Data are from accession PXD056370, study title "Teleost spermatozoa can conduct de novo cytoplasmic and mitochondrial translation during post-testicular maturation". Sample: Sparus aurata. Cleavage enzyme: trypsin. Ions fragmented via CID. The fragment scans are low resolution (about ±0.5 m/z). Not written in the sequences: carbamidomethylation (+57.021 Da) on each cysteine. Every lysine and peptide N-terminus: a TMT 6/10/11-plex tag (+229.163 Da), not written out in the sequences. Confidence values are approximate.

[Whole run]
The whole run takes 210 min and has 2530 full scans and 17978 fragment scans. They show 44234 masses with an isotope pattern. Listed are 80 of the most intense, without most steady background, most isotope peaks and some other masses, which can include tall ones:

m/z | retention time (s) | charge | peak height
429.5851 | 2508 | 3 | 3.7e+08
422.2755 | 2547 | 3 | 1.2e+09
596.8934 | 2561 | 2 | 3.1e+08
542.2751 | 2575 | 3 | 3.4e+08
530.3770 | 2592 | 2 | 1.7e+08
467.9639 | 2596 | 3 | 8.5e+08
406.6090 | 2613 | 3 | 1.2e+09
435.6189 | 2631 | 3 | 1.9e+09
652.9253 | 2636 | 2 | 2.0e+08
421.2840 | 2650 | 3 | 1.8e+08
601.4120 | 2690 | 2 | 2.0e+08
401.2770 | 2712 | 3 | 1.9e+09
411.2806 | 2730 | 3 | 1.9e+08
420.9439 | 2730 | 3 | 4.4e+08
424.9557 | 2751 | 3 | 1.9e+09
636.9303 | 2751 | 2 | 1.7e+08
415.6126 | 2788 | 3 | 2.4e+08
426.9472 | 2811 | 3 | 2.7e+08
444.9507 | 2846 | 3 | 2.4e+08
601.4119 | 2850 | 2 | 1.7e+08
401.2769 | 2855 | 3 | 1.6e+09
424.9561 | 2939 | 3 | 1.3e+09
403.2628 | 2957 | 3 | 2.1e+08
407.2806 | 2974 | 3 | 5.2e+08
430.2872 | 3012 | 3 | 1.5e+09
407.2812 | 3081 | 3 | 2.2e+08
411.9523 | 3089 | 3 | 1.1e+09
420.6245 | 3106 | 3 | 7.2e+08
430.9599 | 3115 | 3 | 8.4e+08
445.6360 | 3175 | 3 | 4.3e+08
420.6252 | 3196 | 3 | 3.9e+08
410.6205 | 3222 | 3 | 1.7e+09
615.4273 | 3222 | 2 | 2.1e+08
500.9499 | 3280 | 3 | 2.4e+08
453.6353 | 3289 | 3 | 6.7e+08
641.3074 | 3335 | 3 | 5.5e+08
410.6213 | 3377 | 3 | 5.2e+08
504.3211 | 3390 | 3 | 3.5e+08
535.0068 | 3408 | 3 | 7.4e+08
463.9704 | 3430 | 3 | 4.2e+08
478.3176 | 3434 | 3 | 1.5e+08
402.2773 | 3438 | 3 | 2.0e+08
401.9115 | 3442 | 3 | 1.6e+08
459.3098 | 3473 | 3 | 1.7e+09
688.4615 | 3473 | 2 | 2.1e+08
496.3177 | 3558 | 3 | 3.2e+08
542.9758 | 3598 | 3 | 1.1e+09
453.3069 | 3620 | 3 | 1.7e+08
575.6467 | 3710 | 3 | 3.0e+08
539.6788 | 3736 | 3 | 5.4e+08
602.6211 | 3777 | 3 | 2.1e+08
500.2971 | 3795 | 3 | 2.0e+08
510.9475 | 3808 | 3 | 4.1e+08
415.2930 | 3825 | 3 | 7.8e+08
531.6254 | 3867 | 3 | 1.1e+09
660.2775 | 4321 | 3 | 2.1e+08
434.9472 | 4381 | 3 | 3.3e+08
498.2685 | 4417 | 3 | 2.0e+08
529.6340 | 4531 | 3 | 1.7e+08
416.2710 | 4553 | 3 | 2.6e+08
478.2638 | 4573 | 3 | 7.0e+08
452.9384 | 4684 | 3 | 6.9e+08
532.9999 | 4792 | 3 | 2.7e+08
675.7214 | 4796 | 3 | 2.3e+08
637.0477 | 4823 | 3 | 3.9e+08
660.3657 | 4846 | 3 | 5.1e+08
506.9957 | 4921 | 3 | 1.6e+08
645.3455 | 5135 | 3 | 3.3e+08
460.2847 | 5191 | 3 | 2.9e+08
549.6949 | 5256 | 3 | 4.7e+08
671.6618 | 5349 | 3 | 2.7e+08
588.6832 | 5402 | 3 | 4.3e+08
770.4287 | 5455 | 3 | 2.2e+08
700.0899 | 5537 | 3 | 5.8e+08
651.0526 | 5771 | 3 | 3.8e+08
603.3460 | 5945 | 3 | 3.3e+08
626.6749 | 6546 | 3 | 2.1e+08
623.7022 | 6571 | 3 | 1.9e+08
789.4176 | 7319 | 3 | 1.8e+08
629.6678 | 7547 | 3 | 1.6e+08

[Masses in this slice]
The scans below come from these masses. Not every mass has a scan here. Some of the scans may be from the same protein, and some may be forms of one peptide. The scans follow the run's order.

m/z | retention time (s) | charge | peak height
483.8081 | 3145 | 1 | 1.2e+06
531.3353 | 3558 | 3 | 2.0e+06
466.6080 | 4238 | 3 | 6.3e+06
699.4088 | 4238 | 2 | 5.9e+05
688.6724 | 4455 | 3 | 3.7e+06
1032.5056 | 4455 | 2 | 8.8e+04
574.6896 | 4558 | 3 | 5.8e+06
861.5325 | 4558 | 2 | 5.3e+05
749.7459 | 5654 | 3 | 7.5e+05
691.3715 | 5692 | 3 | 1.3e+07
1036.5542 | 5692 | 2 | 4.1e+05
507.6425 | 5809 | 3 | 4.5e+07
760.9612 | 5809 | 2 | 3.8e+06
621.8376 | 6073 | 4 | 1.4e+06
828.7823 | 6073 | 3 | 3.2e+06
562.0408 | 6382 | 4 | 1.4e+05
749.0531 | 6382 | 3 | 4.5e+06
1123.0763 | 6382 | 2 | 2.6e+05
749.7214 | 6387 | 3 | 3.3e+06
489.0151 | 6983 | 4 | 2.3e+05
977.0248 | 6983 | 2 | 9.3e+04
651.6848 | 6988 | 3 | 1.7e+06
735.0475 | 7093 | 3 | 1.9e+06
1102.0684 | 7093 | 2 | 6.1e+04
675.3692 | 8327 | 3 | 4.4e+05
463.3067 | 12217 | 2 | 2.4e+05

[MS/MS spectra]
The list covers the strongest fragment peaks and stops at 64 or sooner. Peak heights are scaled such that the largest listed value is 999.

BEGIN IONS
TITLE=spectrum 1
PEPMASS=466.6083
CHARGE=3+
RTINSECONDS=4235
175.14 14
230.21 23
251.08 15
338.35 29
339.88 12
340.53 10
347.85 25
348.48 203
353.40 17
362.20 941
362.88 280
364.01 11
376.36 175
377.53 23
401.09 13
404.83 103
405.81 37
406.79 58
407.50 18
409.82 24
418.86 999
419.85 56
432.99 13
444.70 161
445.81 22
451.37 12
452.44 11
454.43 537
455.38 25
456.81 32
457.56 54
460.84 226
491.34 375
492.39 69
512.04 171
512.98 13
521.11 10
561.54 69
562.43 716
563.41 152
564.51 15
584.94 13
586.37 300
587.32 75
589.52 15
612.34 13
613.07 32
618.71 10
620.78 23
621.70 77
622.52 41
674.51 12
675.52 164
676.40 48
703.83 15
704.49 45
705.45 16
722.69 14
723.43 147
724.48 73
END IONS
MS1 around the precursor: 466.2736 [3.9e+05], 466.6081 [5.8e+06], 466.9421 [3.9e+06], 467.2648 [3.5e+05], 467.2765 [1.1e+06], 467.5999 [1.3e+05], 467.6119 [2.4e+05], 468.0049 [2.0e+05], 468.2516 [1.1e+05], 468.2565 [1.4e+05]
Assigned peaks: y4^2 (338.35) | b5^2 (362.20) | y1 (376.36) | y1 13C (377.53) | y5^2 (406.79) | b6-H2O^2 (409.82) | b6^2 (418.86) | b7^2 (454.43) | prec-H2O^3 (460.84) | y2 (491.34) | y2 13C (492.39) | b8^2 or y7-H2O^2 (512.04) | y3 (562.43) | y3 13C (563.41) | b4 (586.37) | b4 13C (587.32) | y4 (675.52) | y4 13C (676.40) | b5 (723.43) | b5 13C (724.48)
First choice: AGVEHLADK
Confidence: 0.99

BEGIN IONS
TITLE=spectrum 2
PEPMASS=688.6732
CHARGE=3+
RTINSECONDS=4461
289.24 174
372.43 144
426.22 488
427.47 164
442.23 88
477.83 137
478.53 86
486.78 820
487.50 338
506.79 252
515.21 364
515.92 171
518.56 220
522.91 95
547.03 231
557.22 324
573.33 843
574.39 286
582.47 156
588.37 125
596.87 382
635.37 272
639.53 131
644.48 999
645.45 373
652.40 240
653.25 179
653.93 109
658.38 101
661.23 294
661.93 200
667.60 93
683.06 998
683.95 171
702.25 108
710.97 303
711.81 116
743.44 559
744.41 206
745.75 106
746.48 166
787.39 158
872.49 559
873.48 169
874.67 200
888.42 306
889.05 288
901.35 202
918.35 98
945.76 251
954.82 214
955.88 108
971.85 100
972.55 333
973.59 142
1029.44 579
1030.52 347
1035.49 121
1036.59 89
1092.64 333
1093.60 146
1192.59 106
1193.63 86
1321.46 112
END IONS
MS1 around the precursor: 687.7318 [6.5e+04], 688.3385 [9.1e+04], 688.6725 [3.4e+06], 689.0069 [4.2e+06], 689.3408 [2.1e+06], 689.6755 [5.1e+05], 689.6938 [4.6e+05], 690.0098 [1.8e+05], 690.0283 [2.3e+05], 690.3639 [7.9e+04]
Assigned peaks: y2 (289.24) | y6^2 (372.43) | y3 (426.22) | b8^2 (515.21) | y8^2 (518.56) | y9^2 (547.03) | b3 (557.22) | y4 (573.33) | y4 13C (574.39) | y10^2 (582.47) | b9^2 (596.87) | y11^2 (639.53) | y5 (644.48) | y5 13C (645.45) | b10-H2O^2 (652.40) | a4 (658.38) | b10^2 (661.23) | prec-H2O^3 (683.06) | b11^2 (710.97) | y6 (743.44) | y6 13C (744.41) | b12^2 (746.48) | b5 (787.39) | y7 (872.49) | y7 13C (873.48) | b14^2 (888.42) | b6 (901.35) | b15^2 (945.76) | b7 (972.55) | b7 13C (973.59) | b8 (1029.44) | b8 13C (1030.52) | y8 (1035.49) | y8 13C (1036.59) | y9 (1092.64) | y9 13C (1093.60) | b9 (1192.59) | b9 13C (1193.63)
First choice: QQAETNAGYEVAFHNR
Confidence: 0.99

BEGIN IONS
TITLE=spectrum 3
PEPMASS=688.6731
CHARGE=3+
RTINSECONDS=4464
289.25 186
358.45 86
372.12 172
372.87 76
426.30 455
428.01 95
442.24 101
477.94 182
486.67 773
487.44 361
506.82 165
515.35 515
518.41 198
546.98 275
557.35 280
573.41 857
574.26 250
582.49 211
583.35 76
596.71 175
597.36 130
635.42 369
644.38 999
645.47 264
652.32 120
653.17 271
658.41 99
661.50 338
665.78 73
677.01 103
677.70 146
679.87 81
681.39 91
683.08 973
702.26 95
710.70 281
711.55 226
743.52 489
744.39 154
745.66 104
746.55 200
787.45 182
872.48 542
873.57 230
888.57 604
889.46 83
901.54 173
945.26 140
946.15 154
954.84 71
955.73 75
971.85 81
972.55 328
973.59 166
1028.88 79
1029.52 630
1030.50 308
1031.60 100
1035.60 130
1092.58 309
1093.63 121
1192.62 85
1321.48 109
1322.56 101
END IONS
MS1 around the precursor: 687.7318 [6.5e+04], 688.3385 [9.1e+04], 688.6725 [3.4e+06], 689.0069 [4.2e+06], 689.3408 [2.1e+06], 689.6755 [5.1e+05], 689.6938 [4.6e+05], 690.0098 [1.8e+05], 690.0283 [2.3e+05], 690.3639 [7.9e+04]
The same precursor as scan 2 and at about the same time. The peaks in common include that scan's y5, y6, y7, y8, y8^2, y9, y9^2 and y10^2.
Assigned peaks: y2 (289.25) | y3 (426.30) | b8^2 (515.35) | y8^2 (518.41) | y9^2 (546.98) | b3 (557.35) | y4 (573.41) | y4 13C (574.26) | y10^2 (582.49) | b9^2 (596.71) | y5 (644.38) | y5 13C (645.47) | b10-H2O^2 (652.32) | a4 (658.41) | b10^2 (661.50) | prec-H2O^3 (683.08) | y6 (743.52) | y6 13C (744.39) | b12^2 (746.55) | b5 (787.45) | y7 (872.48) | y7 13C (873.57) | b14^2 (888.57) | b6 (901.54) | b7 (972.55) | b7 13C (973.59) | b8 (1029.52) | b8 13C (1030.50) | y8 (1035.60) | y9 (1092.58) | y9 13C (1093.63) | b9 (1192.62)
First choice: QQAETNAGYEVAFHNR
Confidence: 0.99

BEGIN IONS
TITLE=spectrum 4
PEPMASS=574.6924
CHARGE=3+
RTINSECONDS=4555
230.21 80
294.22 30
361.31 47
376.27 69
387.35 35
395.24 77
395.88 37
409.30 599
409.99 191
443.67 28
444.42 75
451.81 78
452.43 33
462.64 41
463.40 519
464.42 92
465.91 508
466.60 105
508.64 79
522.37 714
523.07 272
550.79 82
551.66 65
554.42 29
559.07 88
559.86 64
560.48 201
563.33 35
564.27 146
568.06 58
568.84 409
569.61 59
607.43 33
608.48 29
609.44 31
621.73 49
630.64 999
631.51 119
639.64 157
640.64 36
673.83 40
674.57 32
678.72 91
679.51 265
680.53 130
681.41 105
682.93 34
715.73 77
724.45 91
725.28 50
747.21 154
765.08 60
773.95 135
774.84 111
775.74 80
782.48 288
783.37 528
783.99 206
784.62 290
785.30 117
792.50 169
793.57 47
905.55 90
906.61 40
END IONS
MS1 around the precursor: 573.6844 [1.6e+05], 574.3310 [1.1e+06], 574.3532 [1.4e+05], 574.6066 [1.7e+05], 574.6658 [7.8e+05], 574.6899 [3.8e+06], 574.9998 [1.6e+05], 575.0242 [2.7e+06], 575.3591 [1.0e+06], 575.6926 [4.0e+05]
Assigned peaks: y1 (376.27) | b3^2 (409.30) | y2 (463.40) | y2 13C (464.42) | b4^2 (465.91) | b5^2 (522.37) | y3-H2O (560.48) | b7^2 (630.64) | y4 (679.51) | y4 13C (680.53) | y5 (792.50) | y5 13C (793.57) | y6 (905.55) | y6 13C (906.61)
First choice: KTEIITDSK
Confidence: 0.90

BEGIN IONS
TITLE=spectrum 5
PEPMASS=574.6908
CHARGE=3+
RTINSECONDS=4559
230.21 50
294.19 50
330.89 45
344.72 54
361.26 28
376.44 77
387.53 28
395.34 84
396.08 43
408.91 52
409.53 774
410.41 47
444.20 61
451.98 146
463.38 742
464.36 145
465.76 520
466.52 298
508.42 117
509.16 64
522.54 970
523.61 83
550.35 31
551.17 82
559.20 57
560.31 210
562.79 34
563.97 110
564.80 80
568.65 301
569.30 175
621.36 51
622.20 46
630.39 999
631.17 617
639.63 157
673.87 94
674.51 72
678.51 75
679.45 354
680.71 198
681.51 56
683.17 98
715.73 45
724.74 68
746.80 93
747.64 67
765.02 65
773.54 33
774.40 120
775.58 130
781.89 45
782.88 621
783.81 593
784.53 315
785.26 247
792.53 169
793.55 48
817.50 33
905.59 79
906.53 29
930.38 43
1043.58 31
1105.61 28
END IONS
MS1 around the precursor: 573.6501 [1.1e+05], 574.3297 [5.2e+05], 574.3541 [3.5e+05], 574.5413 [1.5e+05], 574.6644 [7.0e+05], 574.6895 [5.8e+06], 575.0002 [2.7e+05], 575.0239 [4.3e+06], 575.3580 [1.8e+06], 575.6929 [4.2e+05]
Same precursor as scan 4 and at about the same time. The peaks in common include scan 4's b4^2, b5^2, b7^2, y1, y2, y4, y5 and y6.
Assigned peaks: y1 (376.44) | b3^2 (409.53) | y2 (463.38) | y2 13C (464.36) | b4^2 (465.76) | b5^2 (522.54) | y3-H2O (560.31) | b6-H2O^2 (563.97) | y8^2 (568.65) | b7^2 (630.39) | b8^2 (673.87) | y4 (679.45) | y5-NH3 (775.58) | y5 (792.53) | y5 13C (793.55) | b3 (817.50) | y6 (905.59) | y6 13C (906.53) | b5 (1043.58)
First choice: KTEIITDSK
Confidence: 0.99

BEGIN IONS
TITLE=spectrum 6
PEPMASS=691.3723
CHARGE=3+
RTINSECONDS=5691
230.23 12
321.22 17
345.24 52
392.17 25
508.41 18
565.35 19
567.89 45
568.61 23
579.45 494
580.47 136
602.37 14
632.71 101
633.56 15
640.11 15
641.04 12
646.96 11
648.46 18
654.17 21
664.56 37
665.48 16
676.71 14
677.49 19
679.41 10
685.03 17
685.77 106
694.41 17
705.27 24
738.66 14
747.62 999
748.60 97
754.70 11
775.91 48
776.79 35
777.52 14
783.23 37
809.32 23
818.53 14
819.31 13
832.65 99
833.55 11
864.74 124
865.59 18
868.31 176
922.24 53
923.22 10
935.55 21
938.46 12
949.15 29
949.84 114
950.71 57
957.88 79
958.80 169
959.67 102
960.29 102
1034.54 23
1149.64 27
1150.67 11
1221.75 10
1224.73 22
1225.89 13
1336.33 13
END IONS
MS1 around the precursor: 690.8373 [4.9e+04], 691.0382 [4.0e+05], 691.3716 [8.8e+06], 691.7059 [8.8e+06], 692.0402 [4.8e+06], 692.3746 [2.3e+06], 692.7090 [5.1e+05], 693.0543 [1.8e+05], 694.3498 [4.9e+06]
Assigned peaks: b1 (345.24) | y3-NH3 (392.17) | b6^2 (567.89) | y5 (579.45) | y5 13C (580.47) | b7^2 (632.71) | b4 (664.56) | b4 13C (665.48) | prec-H2O^3 (685.77) | y10^2 (705.27) | b9^2 (747.62) | b10^2 (775.91) | y12^2 (783.23) | y7 (809.32) | b11^2 (832.65) | y13^2 (864.74) | b12^2 (868.31) | b13^2 (949.84)
First choice: DYGVLKEDDGIAYR
Confidence: 0.99

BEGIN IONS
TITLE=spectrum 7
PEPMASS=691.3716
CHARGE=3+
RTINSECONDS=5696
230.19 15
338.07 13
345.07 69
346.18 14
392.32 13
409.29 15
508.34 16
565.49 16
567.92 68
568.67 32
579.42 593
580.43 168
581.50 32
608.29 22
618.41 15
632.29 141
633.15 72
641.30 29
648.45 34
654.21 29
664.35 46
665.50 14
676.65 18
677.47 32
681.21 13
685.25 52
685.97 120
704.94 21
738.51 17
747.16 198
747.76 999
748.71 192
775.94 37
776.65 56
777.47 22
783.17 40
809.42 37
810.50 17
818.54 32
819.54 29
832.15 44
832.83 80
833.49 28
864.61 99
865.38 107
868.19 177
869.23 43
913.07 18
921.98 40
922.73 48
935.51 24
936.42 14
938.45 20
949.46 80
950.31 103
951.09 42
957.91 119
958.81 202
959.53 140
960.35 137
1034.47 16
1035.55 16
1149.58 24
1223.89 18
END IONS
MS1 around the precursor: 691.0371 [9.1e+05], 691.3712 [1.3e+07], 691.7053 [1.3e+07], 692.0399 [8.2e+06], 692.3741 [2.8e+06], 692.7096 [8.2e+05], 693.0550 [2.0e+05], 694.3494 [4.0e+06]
Same precursor as scan 6 and at about the same time. Shared peaks include that scan's b11^2, b12^2, b13^2, y5, y7, y10^2, y12^2 and y13^2.
Assigned peaks: b1 (345.07) | b6^2 (567.92) | y5 (579.42) | y5 13C (580.43) | b7^2 (632.29) | y9^2 (648.45) | b4 (664.35) | b4 13C (665.50) | y10^2 (704.94) | b9^2 (747.76) | b10^2 (775.94) | y12^2 (783.17) | y7 (809.42) | y7 13C (810.50) | b11^2 (832.83) | y13^2 (864.61) | b12^2 (868.19) | y8 (938.45) | b13^2 (949.46)
First choice: DYGVLKEDDGIAYR
Confidence: 0.99

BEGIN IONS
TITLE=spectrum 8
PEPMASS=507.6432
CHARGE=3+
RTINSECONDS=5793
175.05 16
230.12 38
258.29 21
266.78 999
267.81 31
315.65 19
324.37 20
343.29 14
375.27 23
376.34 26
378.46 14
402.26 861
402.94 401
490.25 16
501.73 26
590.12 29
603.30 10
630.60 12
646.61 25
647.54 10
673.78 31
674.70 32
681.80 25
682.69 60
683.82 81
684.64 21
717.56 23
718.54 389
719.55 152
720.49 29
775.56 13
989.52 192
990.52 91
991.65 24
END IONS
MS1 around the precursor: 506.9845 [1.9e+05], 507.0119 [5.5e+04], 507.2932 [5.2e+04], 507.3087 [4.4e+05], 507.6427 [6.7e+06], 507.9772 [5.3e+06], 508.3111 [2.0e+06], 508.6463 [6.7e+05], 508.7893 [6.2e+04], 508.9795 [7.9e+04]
Assigned peaks: y2^2 (266.78) | y3^2 (324.37) | b1 (343.29) | y5^2 (402.26) | prec-H2O^3 (501.73) | y8^2 (590.12) | b8^2 (673.78) | b4 (718.54) | b4 13C (719.55) | b5 (775.56) | b7 (989.52) | b7 13C (990.52)
First choice: IFLDGVDKR
Confidence: 0.99

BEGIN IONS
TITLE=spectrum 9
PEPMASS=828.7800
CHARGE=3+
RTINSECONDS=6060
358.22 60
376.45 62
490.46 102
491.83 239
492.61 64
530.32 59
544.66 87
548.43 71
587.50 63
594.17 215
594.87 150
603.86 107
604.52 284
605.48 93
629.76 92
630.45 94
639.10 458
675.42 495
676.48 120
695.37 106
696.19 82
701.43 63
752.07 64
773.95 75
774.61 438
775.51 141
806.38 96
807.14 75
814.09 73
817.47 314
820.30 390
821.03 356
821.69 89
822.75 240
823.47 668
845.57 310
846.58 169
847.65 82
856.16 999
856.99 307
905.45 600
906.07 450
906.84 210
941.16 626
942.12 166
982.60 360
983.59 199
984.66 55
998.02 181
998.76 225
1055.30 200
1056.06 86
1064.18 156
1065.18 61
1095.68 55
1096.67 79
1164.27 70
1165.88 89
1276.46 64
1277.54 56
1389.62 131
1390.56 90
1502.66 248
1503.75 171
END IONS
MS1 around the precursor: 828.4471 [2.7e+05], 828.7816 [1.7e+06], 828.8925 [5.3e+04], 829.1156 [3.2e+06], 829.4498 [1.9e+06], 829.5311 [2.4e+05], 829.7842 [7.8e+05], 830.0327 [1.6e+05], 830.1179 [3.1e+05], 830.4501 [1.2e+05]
Assigned peaks: y1 (376.45) | y2 (490.46) | y7^2 (491.83) | b3 (530.32) | y8^2 (548.43) | y3 (604.52) | y3 13C (605.48) | b11-H2O^2 (629.76) | b11^2 (639.10) | y4 (675.42) | y4 13C (676.48) | b12^2 (695.37) | b5 (701.43) | b13^2 (752.07) | y5 (774.61) | y5 13C (775.51) | b14^2 (820.30) | y6 (845.57) | y6 13C (846.58) | b15^2 (856.16) | b16^2 (905.45) | b17^2 (941.16) | y7 (982.60) | y7 13C (983.59) | b18^2 (998.02) | b19^2 or y19-H2O^2 (1055.30) | y19^2 (1064.18) | y8 (1095.68) | b11 (1276.46) | b11 13C (1277.54) | b12 (1389.62) | b12 13C (1390.56) | b13 (1502.66) | b13 13C (1503.75)
First choice: QTAGNSCGTVALLHAVANNK
Confidence: 0.99

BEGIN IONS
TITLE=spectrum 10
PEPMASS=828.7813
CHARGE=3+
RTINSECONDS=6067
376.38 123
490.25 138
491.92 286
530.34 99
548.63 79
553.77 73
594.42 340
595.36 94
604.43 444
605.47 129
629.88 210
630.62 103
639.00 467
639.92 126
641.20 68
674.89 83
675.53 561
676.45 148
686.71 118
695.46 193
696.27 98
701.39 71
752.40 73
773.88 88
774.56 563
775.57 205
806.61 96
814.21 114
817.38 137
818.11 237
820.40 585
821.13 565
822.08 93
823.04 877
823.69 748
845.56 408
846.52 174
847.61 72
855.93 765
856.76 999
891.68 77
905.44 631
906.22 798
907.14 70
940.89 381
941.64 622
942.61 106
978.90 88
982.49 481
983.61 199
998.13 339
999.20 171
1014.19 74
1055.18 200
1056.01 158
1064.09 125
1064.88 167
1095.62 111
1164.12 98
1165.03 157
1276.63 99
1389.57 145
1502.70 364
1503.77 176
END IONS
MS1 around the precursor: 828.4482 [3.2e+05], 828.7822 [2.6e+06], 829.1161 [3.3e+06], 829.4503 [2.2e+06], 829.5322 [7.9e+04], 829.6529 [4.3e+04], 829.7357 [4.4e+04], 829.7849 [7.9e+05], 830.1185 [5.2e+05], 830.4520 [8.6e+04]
The same precursor as scan 9 and at about the same time. The peaks in common include that scan's y4, y5, y6, y7, y7^2, y8, y8^2 and y19^2.
Assigned peaks: y1 (376.38) | y2 (490.25) | y7^2 (491.92) | b3 (530.34) | y8^2 (548.63) | b9^2 (553.77) | b10-H2O^2 (594.42) | y3 (604.43) | y3 13C (605.47) | b11-H2O^2 (629.88) | b11^2 (639.00) | y4 (675.53) | y4 13C (676.45) | b12^2 (695.46) | b5 (701.39) | y5 (774.56) | y5 13C (775.57) | b14^2 (820.40) | prec-H2O^3 (823.04) | y6 (845.56) | y6 13C (846.52) | b15^2 (855.93) | b16^2 (905.44) | y7 (982.49) | y7 13C (983.61) | b18^2 (998.13) | b19^2 or y19-H2O^2 (1055.18) | y19^2 (1064.09) | y8 (1095.62) | b11 (1276.63) | b12 (1389.57) | b13 (1502.70) | b13 13C (1503.77)
First choice: QTAGNSCGTVALLHAVANNK
Confidence: 0.99

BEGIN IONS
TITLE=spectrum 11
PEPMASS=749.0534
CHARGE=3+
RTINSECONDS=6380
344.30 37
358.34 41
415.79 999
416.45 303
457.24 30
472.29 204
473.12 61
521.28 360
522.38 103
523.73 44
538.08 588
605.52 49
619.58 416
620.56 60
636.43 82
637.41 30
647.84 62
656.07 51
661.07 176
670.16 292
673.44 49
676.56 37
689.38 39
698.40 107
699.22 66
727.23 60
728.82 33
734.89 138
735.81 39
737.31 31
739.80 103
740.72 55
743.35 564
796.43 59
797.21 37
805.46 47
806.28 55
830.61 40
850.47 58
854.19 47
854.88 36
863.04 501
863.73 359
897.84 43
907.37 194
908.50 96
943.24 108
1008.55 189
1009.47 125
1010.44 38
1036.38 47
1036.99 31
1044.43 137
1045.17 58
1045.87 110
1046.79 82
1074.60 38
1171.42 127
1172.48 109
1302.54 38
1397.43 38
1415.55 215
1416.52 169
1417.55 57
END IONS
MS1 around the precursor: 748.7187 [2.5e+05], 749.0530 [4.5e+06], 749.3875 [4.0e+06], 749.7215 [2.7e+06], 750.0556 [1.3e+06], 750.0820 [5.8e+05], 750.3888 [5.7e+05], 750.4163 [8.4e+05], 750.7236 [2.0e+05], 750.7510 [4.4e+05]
Assigned peaks: b3^2 (358.34) | b4^2 (415.79) | b5^2 (472.29) | y3 (521.28) | y3 13C (522.38) | b6^2 (538.08) | b7^2 (619.58) | y4 (636.43) | y4 13C (637.41) | b8-H2O^2 (661.07) | b8^2 (670.16) | b9-H2O^2 (689.38) | b9^2 or b3-NH3 (698.40) | b10-H2O^2 (739.80) | prec-H2O^3 (743.35) | b11-H2O^2 (796.43) | b11^2 (805.46) | b4 (830.61) | y6 (850.47) | b12^2 (863.04) | y7 (907.37) | y7 13C (908.50) | b13^2 (943.24) | y8 (1008.55) | y8 13C (1009.47) | b6 (1074.60) | y9 (1171.42) | y9 13C (1172.48) | y10 (1302.54) | y11 (1415.55) | y11 13C (1416.52)
First choice: KGADIMYTGTIDCWR
Confidence: 0.99

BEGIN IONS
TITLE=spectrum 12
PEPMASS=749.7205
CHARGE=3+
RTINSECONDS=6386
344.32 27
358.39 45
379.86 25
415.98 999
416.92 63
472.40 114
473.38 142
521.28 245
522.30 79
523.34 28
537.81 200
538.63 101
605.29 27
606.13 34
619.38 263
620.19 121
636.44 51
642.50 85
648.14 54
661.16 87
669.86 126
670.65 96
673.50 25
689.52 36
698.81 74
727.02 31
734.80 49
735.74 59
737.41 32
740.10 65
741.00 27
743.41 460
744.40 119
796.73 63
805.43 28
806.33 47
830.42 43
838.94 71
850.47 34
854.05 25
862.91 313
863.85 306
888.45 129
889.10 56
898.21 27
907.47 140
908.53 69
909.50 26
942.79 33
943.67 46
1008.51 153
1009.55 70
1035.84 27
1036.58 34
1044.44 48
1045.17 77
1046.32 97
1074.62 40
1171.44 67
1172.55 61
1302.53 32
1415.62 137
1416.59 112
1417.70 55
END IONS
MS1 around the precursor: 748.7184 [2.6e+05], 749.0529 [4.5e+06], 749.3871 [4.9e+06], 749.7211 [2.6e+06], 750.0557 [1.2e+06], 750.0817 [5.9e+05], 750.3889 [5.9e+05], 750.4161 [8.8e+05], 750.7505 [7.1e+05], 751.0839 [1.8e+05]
Assigned peaks: b3^2 (358.39) | b4^2 (415.98) | b5^2 (472.40) | y3 (521.28) | y3 13C (522.30) | b6^2 (537.81) | b7^2 (619.38) | y4 (636.44) | b8-H2O^2 (661.16) | b8^2 (669.86) | prec-H2O^3 (743.41) | b11^2 (805.43) | y6 (850.47) | b12^2 (862.91) | y7 (907.47) | y7 13C (908.53) | b5 (943.67) | y8 (1008.51) | y8 13C (1009.55) | b6 (1074.62) | y9 (1171.44) | y9 13C (1172.55) | y10 (1302.53) | y11 (1415.62) | y11 13C (1416.59)
First choice: KGADIMYTGTIDCWR with an M+2 precursor
Confidence: 0.99

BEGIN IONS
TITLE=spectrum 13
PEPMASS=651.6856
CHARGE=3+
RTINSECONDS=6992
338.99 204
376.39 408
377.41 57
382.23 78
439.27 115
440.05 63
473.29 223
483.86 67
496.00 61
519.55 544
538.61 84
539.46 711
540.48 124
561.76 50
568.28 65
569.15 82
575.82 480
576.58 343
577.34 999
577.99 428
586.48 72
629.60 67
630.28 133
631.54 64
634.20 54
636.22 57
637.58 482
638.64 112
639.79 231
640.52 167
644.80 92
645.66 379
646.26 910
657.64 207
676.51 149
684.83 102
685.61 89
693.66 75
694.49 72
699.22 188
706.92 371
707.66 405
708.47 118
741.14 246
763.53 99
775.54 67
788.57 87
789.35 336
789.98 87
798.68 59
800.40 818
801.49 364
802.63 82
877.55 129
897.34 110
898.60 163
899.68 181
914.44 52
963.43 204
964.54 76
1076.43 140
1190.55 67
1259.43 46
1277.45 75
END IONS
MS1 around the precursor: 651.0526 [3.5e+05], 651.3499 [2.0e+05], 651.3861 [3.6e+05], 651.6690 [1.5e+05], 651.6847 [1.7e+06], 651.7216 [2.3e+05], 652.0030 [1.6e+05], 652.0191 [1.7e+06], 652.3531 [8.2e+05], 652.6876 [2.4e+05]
Assigned peaks: y3^2 (338.99) | y1 (376.39) | y1 13C (377.41) | y4^2 (382.23) | y5^2 (439.27) | b2 (473.29) | y6^2 (496.00) | y2 (539.46) | y2 13C (540.48) | y7^2 (577.34) | b3 (586.48) | b9-H2O^2 (630.28) | b9^2 (639.79) | prec-H2O^3 (645.66) | y3 (676.51) | y9^2 (684.83) | b10^2 (707.66) | y10^2 (741.14) | y4 (763.53) | b11^2 (789.35) | y11^2 (798.68) | b5 (800.40) | b5 13C (801.49) | y5 (877.55) | b6 (963.43) | b6 13C (964.54) | b7 (1076.43) | b8 (1190.55)
First choice: QDLVDYINSHYK
Confidence: 0.99

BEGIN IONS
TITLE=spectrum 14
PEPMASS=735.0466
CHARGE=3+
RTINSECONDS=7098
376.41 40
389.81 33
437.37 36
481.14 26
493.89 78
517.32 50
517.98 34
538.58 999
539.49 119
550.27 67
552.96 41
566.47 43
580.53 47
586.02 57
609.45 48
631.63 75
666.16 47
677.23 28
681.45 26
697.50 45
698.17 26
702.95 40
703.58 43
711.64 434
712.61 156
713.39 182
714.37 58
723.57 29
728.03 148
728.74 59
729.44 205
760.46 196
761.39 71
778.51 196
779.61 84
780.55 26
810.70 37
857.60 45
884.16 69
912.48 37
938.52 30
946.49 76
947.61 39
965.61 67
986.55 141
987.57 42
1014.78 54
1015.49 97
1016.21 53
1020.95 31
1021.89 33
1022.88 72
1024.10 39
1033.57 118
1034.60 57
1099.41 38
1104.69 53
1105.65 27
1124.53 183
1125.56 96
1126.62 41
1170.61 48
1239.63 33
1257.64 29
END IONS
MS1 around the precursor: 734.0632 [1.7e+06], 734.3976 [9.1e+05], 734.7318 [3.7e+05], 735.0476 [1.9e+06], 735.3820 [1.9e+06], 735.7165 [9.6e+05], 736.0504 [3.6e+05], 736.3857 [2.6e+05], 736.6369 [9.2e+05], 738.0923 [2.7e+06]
Assigned peaks: y3 (437.37) | y8^2 (517.32) | y9^2 (552.96) | y4 (566.47) | b9^2 (586.02) | y10^2 (609.45) | b11-H2O^2 (713.39) | y6 (760.46) | y6 13C (761.39) | b6 (857.60) | b14^2 (884.16) | y7 (946.49) | y7 13C (947.61) | b15^2 (965.61) | b7 (986.55) | b7 13C (987.57) | y8-H2O or b16^2 (1015.49) | y8 (1033.57) | y8 13C (1034.60) | y9 (1104.69) | y9 13C (1105.65) | b9 (1170.61)
First choice: LLGSQEELASWGHEYVR
Confidence: 0.99

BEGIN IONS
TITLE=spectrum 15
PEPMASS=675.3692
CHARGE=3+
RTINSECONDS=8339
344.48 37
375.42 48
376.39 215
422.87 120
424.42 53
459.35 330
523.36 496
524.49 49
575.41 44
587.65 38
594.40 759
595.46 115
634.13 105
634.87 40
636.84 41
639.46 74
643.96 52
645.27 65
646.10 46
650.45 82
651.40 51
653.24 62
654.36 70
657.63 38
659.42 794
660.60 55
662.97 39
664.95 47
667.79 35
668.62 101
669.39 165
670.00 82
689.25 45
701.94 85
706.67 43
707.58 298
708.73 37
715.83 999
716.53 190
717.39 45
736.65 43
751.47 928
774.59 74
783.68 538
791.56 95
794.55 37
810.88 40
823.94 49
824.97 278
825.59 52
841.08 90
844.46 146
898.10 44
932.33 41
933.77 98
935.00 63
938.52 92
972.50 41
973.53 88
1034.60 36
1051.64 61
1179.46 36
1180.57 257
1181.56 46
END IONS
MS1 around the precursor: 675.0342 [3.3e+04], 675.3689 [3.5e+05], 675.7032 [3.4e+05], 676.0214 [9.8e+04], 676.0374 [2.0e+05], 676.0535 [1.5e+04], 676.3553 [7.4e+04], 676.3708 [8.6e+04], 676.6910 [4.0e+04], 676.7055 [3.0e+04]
Assigned peaks: y1 (376.39) | y5^2 (422.87) | b2 (459.35) | y2 (523.36) | y2 13C (524.49) | y3 (594.40) | y3 13C (595.46) | b10-H2O^2 (650.45) | b10^2 (659.42) | prec-H2O^3 (669.39) | y4 (707.58) | y4 13C (708.73) | b11^2 (715.83) | b12^2 (751.47) | y12^2 (783.68) | b6 (791.56) | b13^2 (824.97) | y13^2 (841.08) | y5 (844.46) | b7 (938.52) | y6 (973.53) | b8 (1051.64) | b9 (1180.57) | b9 13C (1181.56)
First choice: NN[Deamidated]GAGFFLEHLAFK
Confidence: 0.98

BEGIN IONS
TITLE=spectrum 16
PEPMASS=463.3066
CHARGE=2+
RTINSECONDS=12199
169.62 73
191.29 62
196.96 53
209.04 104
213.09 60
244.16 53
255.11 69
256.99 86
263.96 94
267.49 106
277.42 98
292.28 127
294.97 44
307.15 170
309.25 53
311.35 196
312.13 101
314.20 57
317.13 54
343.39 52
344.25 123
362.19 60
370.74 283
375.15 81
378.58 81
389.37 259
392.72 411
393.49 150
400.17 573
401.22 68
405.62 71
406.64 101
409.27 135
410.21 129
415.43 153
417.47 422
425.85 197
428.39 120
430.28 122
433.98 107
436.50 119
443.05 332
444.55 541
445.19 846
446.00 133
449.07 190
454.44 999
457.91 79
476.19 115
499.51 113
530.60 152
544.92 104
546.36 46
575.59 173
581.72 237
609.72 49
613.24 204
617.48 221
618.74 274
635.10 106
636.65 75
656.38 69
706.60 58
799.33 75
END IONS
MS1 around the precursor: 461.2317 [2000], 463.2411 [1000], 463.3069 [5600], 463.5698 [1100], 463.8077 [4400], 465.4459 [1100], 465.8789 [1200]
Assigned peaks: no assignments
First choice: no reliable match

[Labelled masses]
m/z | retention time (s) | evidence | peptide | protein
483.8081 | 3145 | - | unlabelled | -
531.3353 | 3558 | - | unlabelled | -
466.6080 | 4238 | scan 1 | AGVEHLADK | Outer dynein arm docking complex subunit 3 (A0A671VDM7)
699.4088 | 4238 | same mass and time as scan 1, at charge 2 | AGVEHLADK | Outer dynein arm docking complex subunit 3 (A0A671VDM7)
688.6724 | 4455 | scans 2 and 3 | QQAETNAGYEVAFHNR | Outer dynein arm docking complex subunit 3 (A0A671VDM7)
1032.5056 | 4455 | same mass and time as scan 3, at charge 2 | QQAETNAGYEVAFHNR | Outer dynein arm docking complex subunit 3 (A0A671VDM7)
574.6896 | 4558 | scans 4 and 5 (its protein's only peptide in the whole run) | KTEIITDSK | Tyrosine 3-monooxygenase/tryptophan 5-monooxygenase activation protein, beta polypeptide like (A0A671V5M6) (rests on one peptide)
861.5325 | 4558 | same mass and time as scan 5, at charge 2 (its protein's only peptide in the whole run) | KTEIITDSK | Tyrosine 3-monooxygenase/tryptophan 5-monooxygenase activation protein, beta polypeptide like (A0A671V5M6) (rests on one peptide)
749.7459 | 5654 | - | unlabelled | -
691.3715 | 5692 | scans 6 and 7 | DYGVLKEDDGIAYR | prdx2
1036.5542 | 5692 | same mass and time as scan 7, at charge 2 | DYGVLKEDDGIAYR | prdx2
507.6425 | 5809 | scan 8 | IFLDGVDKR | si:dkey-251i10.1
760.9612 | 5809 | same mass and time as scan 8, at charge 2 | IFLDGVDKR | si:dkey-251i10.1
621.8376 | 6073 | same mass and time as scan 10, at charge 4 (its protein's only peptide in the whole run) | QTAGNSCGTVALLHAVANNK | UCHL1 (rests on one peptide)
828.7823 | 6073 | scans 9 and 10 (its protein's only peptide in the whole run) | QTAGNSCGTVALLHAVANNK | UCHL1 (rests on one peptide)
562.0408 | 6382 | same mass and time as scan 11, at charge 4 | KGADIMYTGTIDCWR | si:dkey-251i10.1
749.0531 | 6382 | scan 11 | KGADIMYTGTIDCWR | si:dkey-251i10.1
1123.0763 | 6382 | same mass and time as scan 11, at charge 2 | KGADIMYTGTIDCWR | si:dkey-251i10.1
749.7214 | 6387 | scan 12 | KGADIMYTGTIDCWR with an M+2 precursor | si:dkey-251i10.1
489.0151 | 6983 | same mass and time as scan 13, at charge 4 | QDLVDYINSHYK | UQCRC1
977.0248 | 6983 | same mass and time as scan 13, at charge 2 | QDLVDYINSHYK | UQCRC1
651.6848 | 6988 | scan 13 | QDLVDYINSHYK | UQCRC1
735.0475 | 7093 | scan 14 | LLGSQEELASWGHEYVR | PSMD2
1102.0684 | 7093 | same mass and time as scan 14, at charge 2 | LLGSQEELASWGHEYVR | PSMD2
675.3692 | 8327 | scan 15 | NN[Deamidated]GAGFFLEHLAFK | UQCRC1
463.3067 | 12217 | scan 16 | unlabelled | -

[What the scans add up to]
- Scans 1, 2 and 3: 2 peptides of Outer dynein arm docking complex subunit 3 (LOC115576864, A0A671VDM7). These scans cover residues 61-76 and 408-416 of its 542 residues.
- Scans 8, 11 and 12: 2 peptides of ADP/ATP translocase (si:dkey-251i10.1, A0A671YVT8). These scans cover residues 98-106 and 245-259 of its 306 residues.
- Scans 13 and 15: 2 peptides of Mitochondrial-processing peptidase subunit beta (UQCRC1, A0A671VLZ9). These scans cover residues 156-169 and 284-295 of its 550 residues.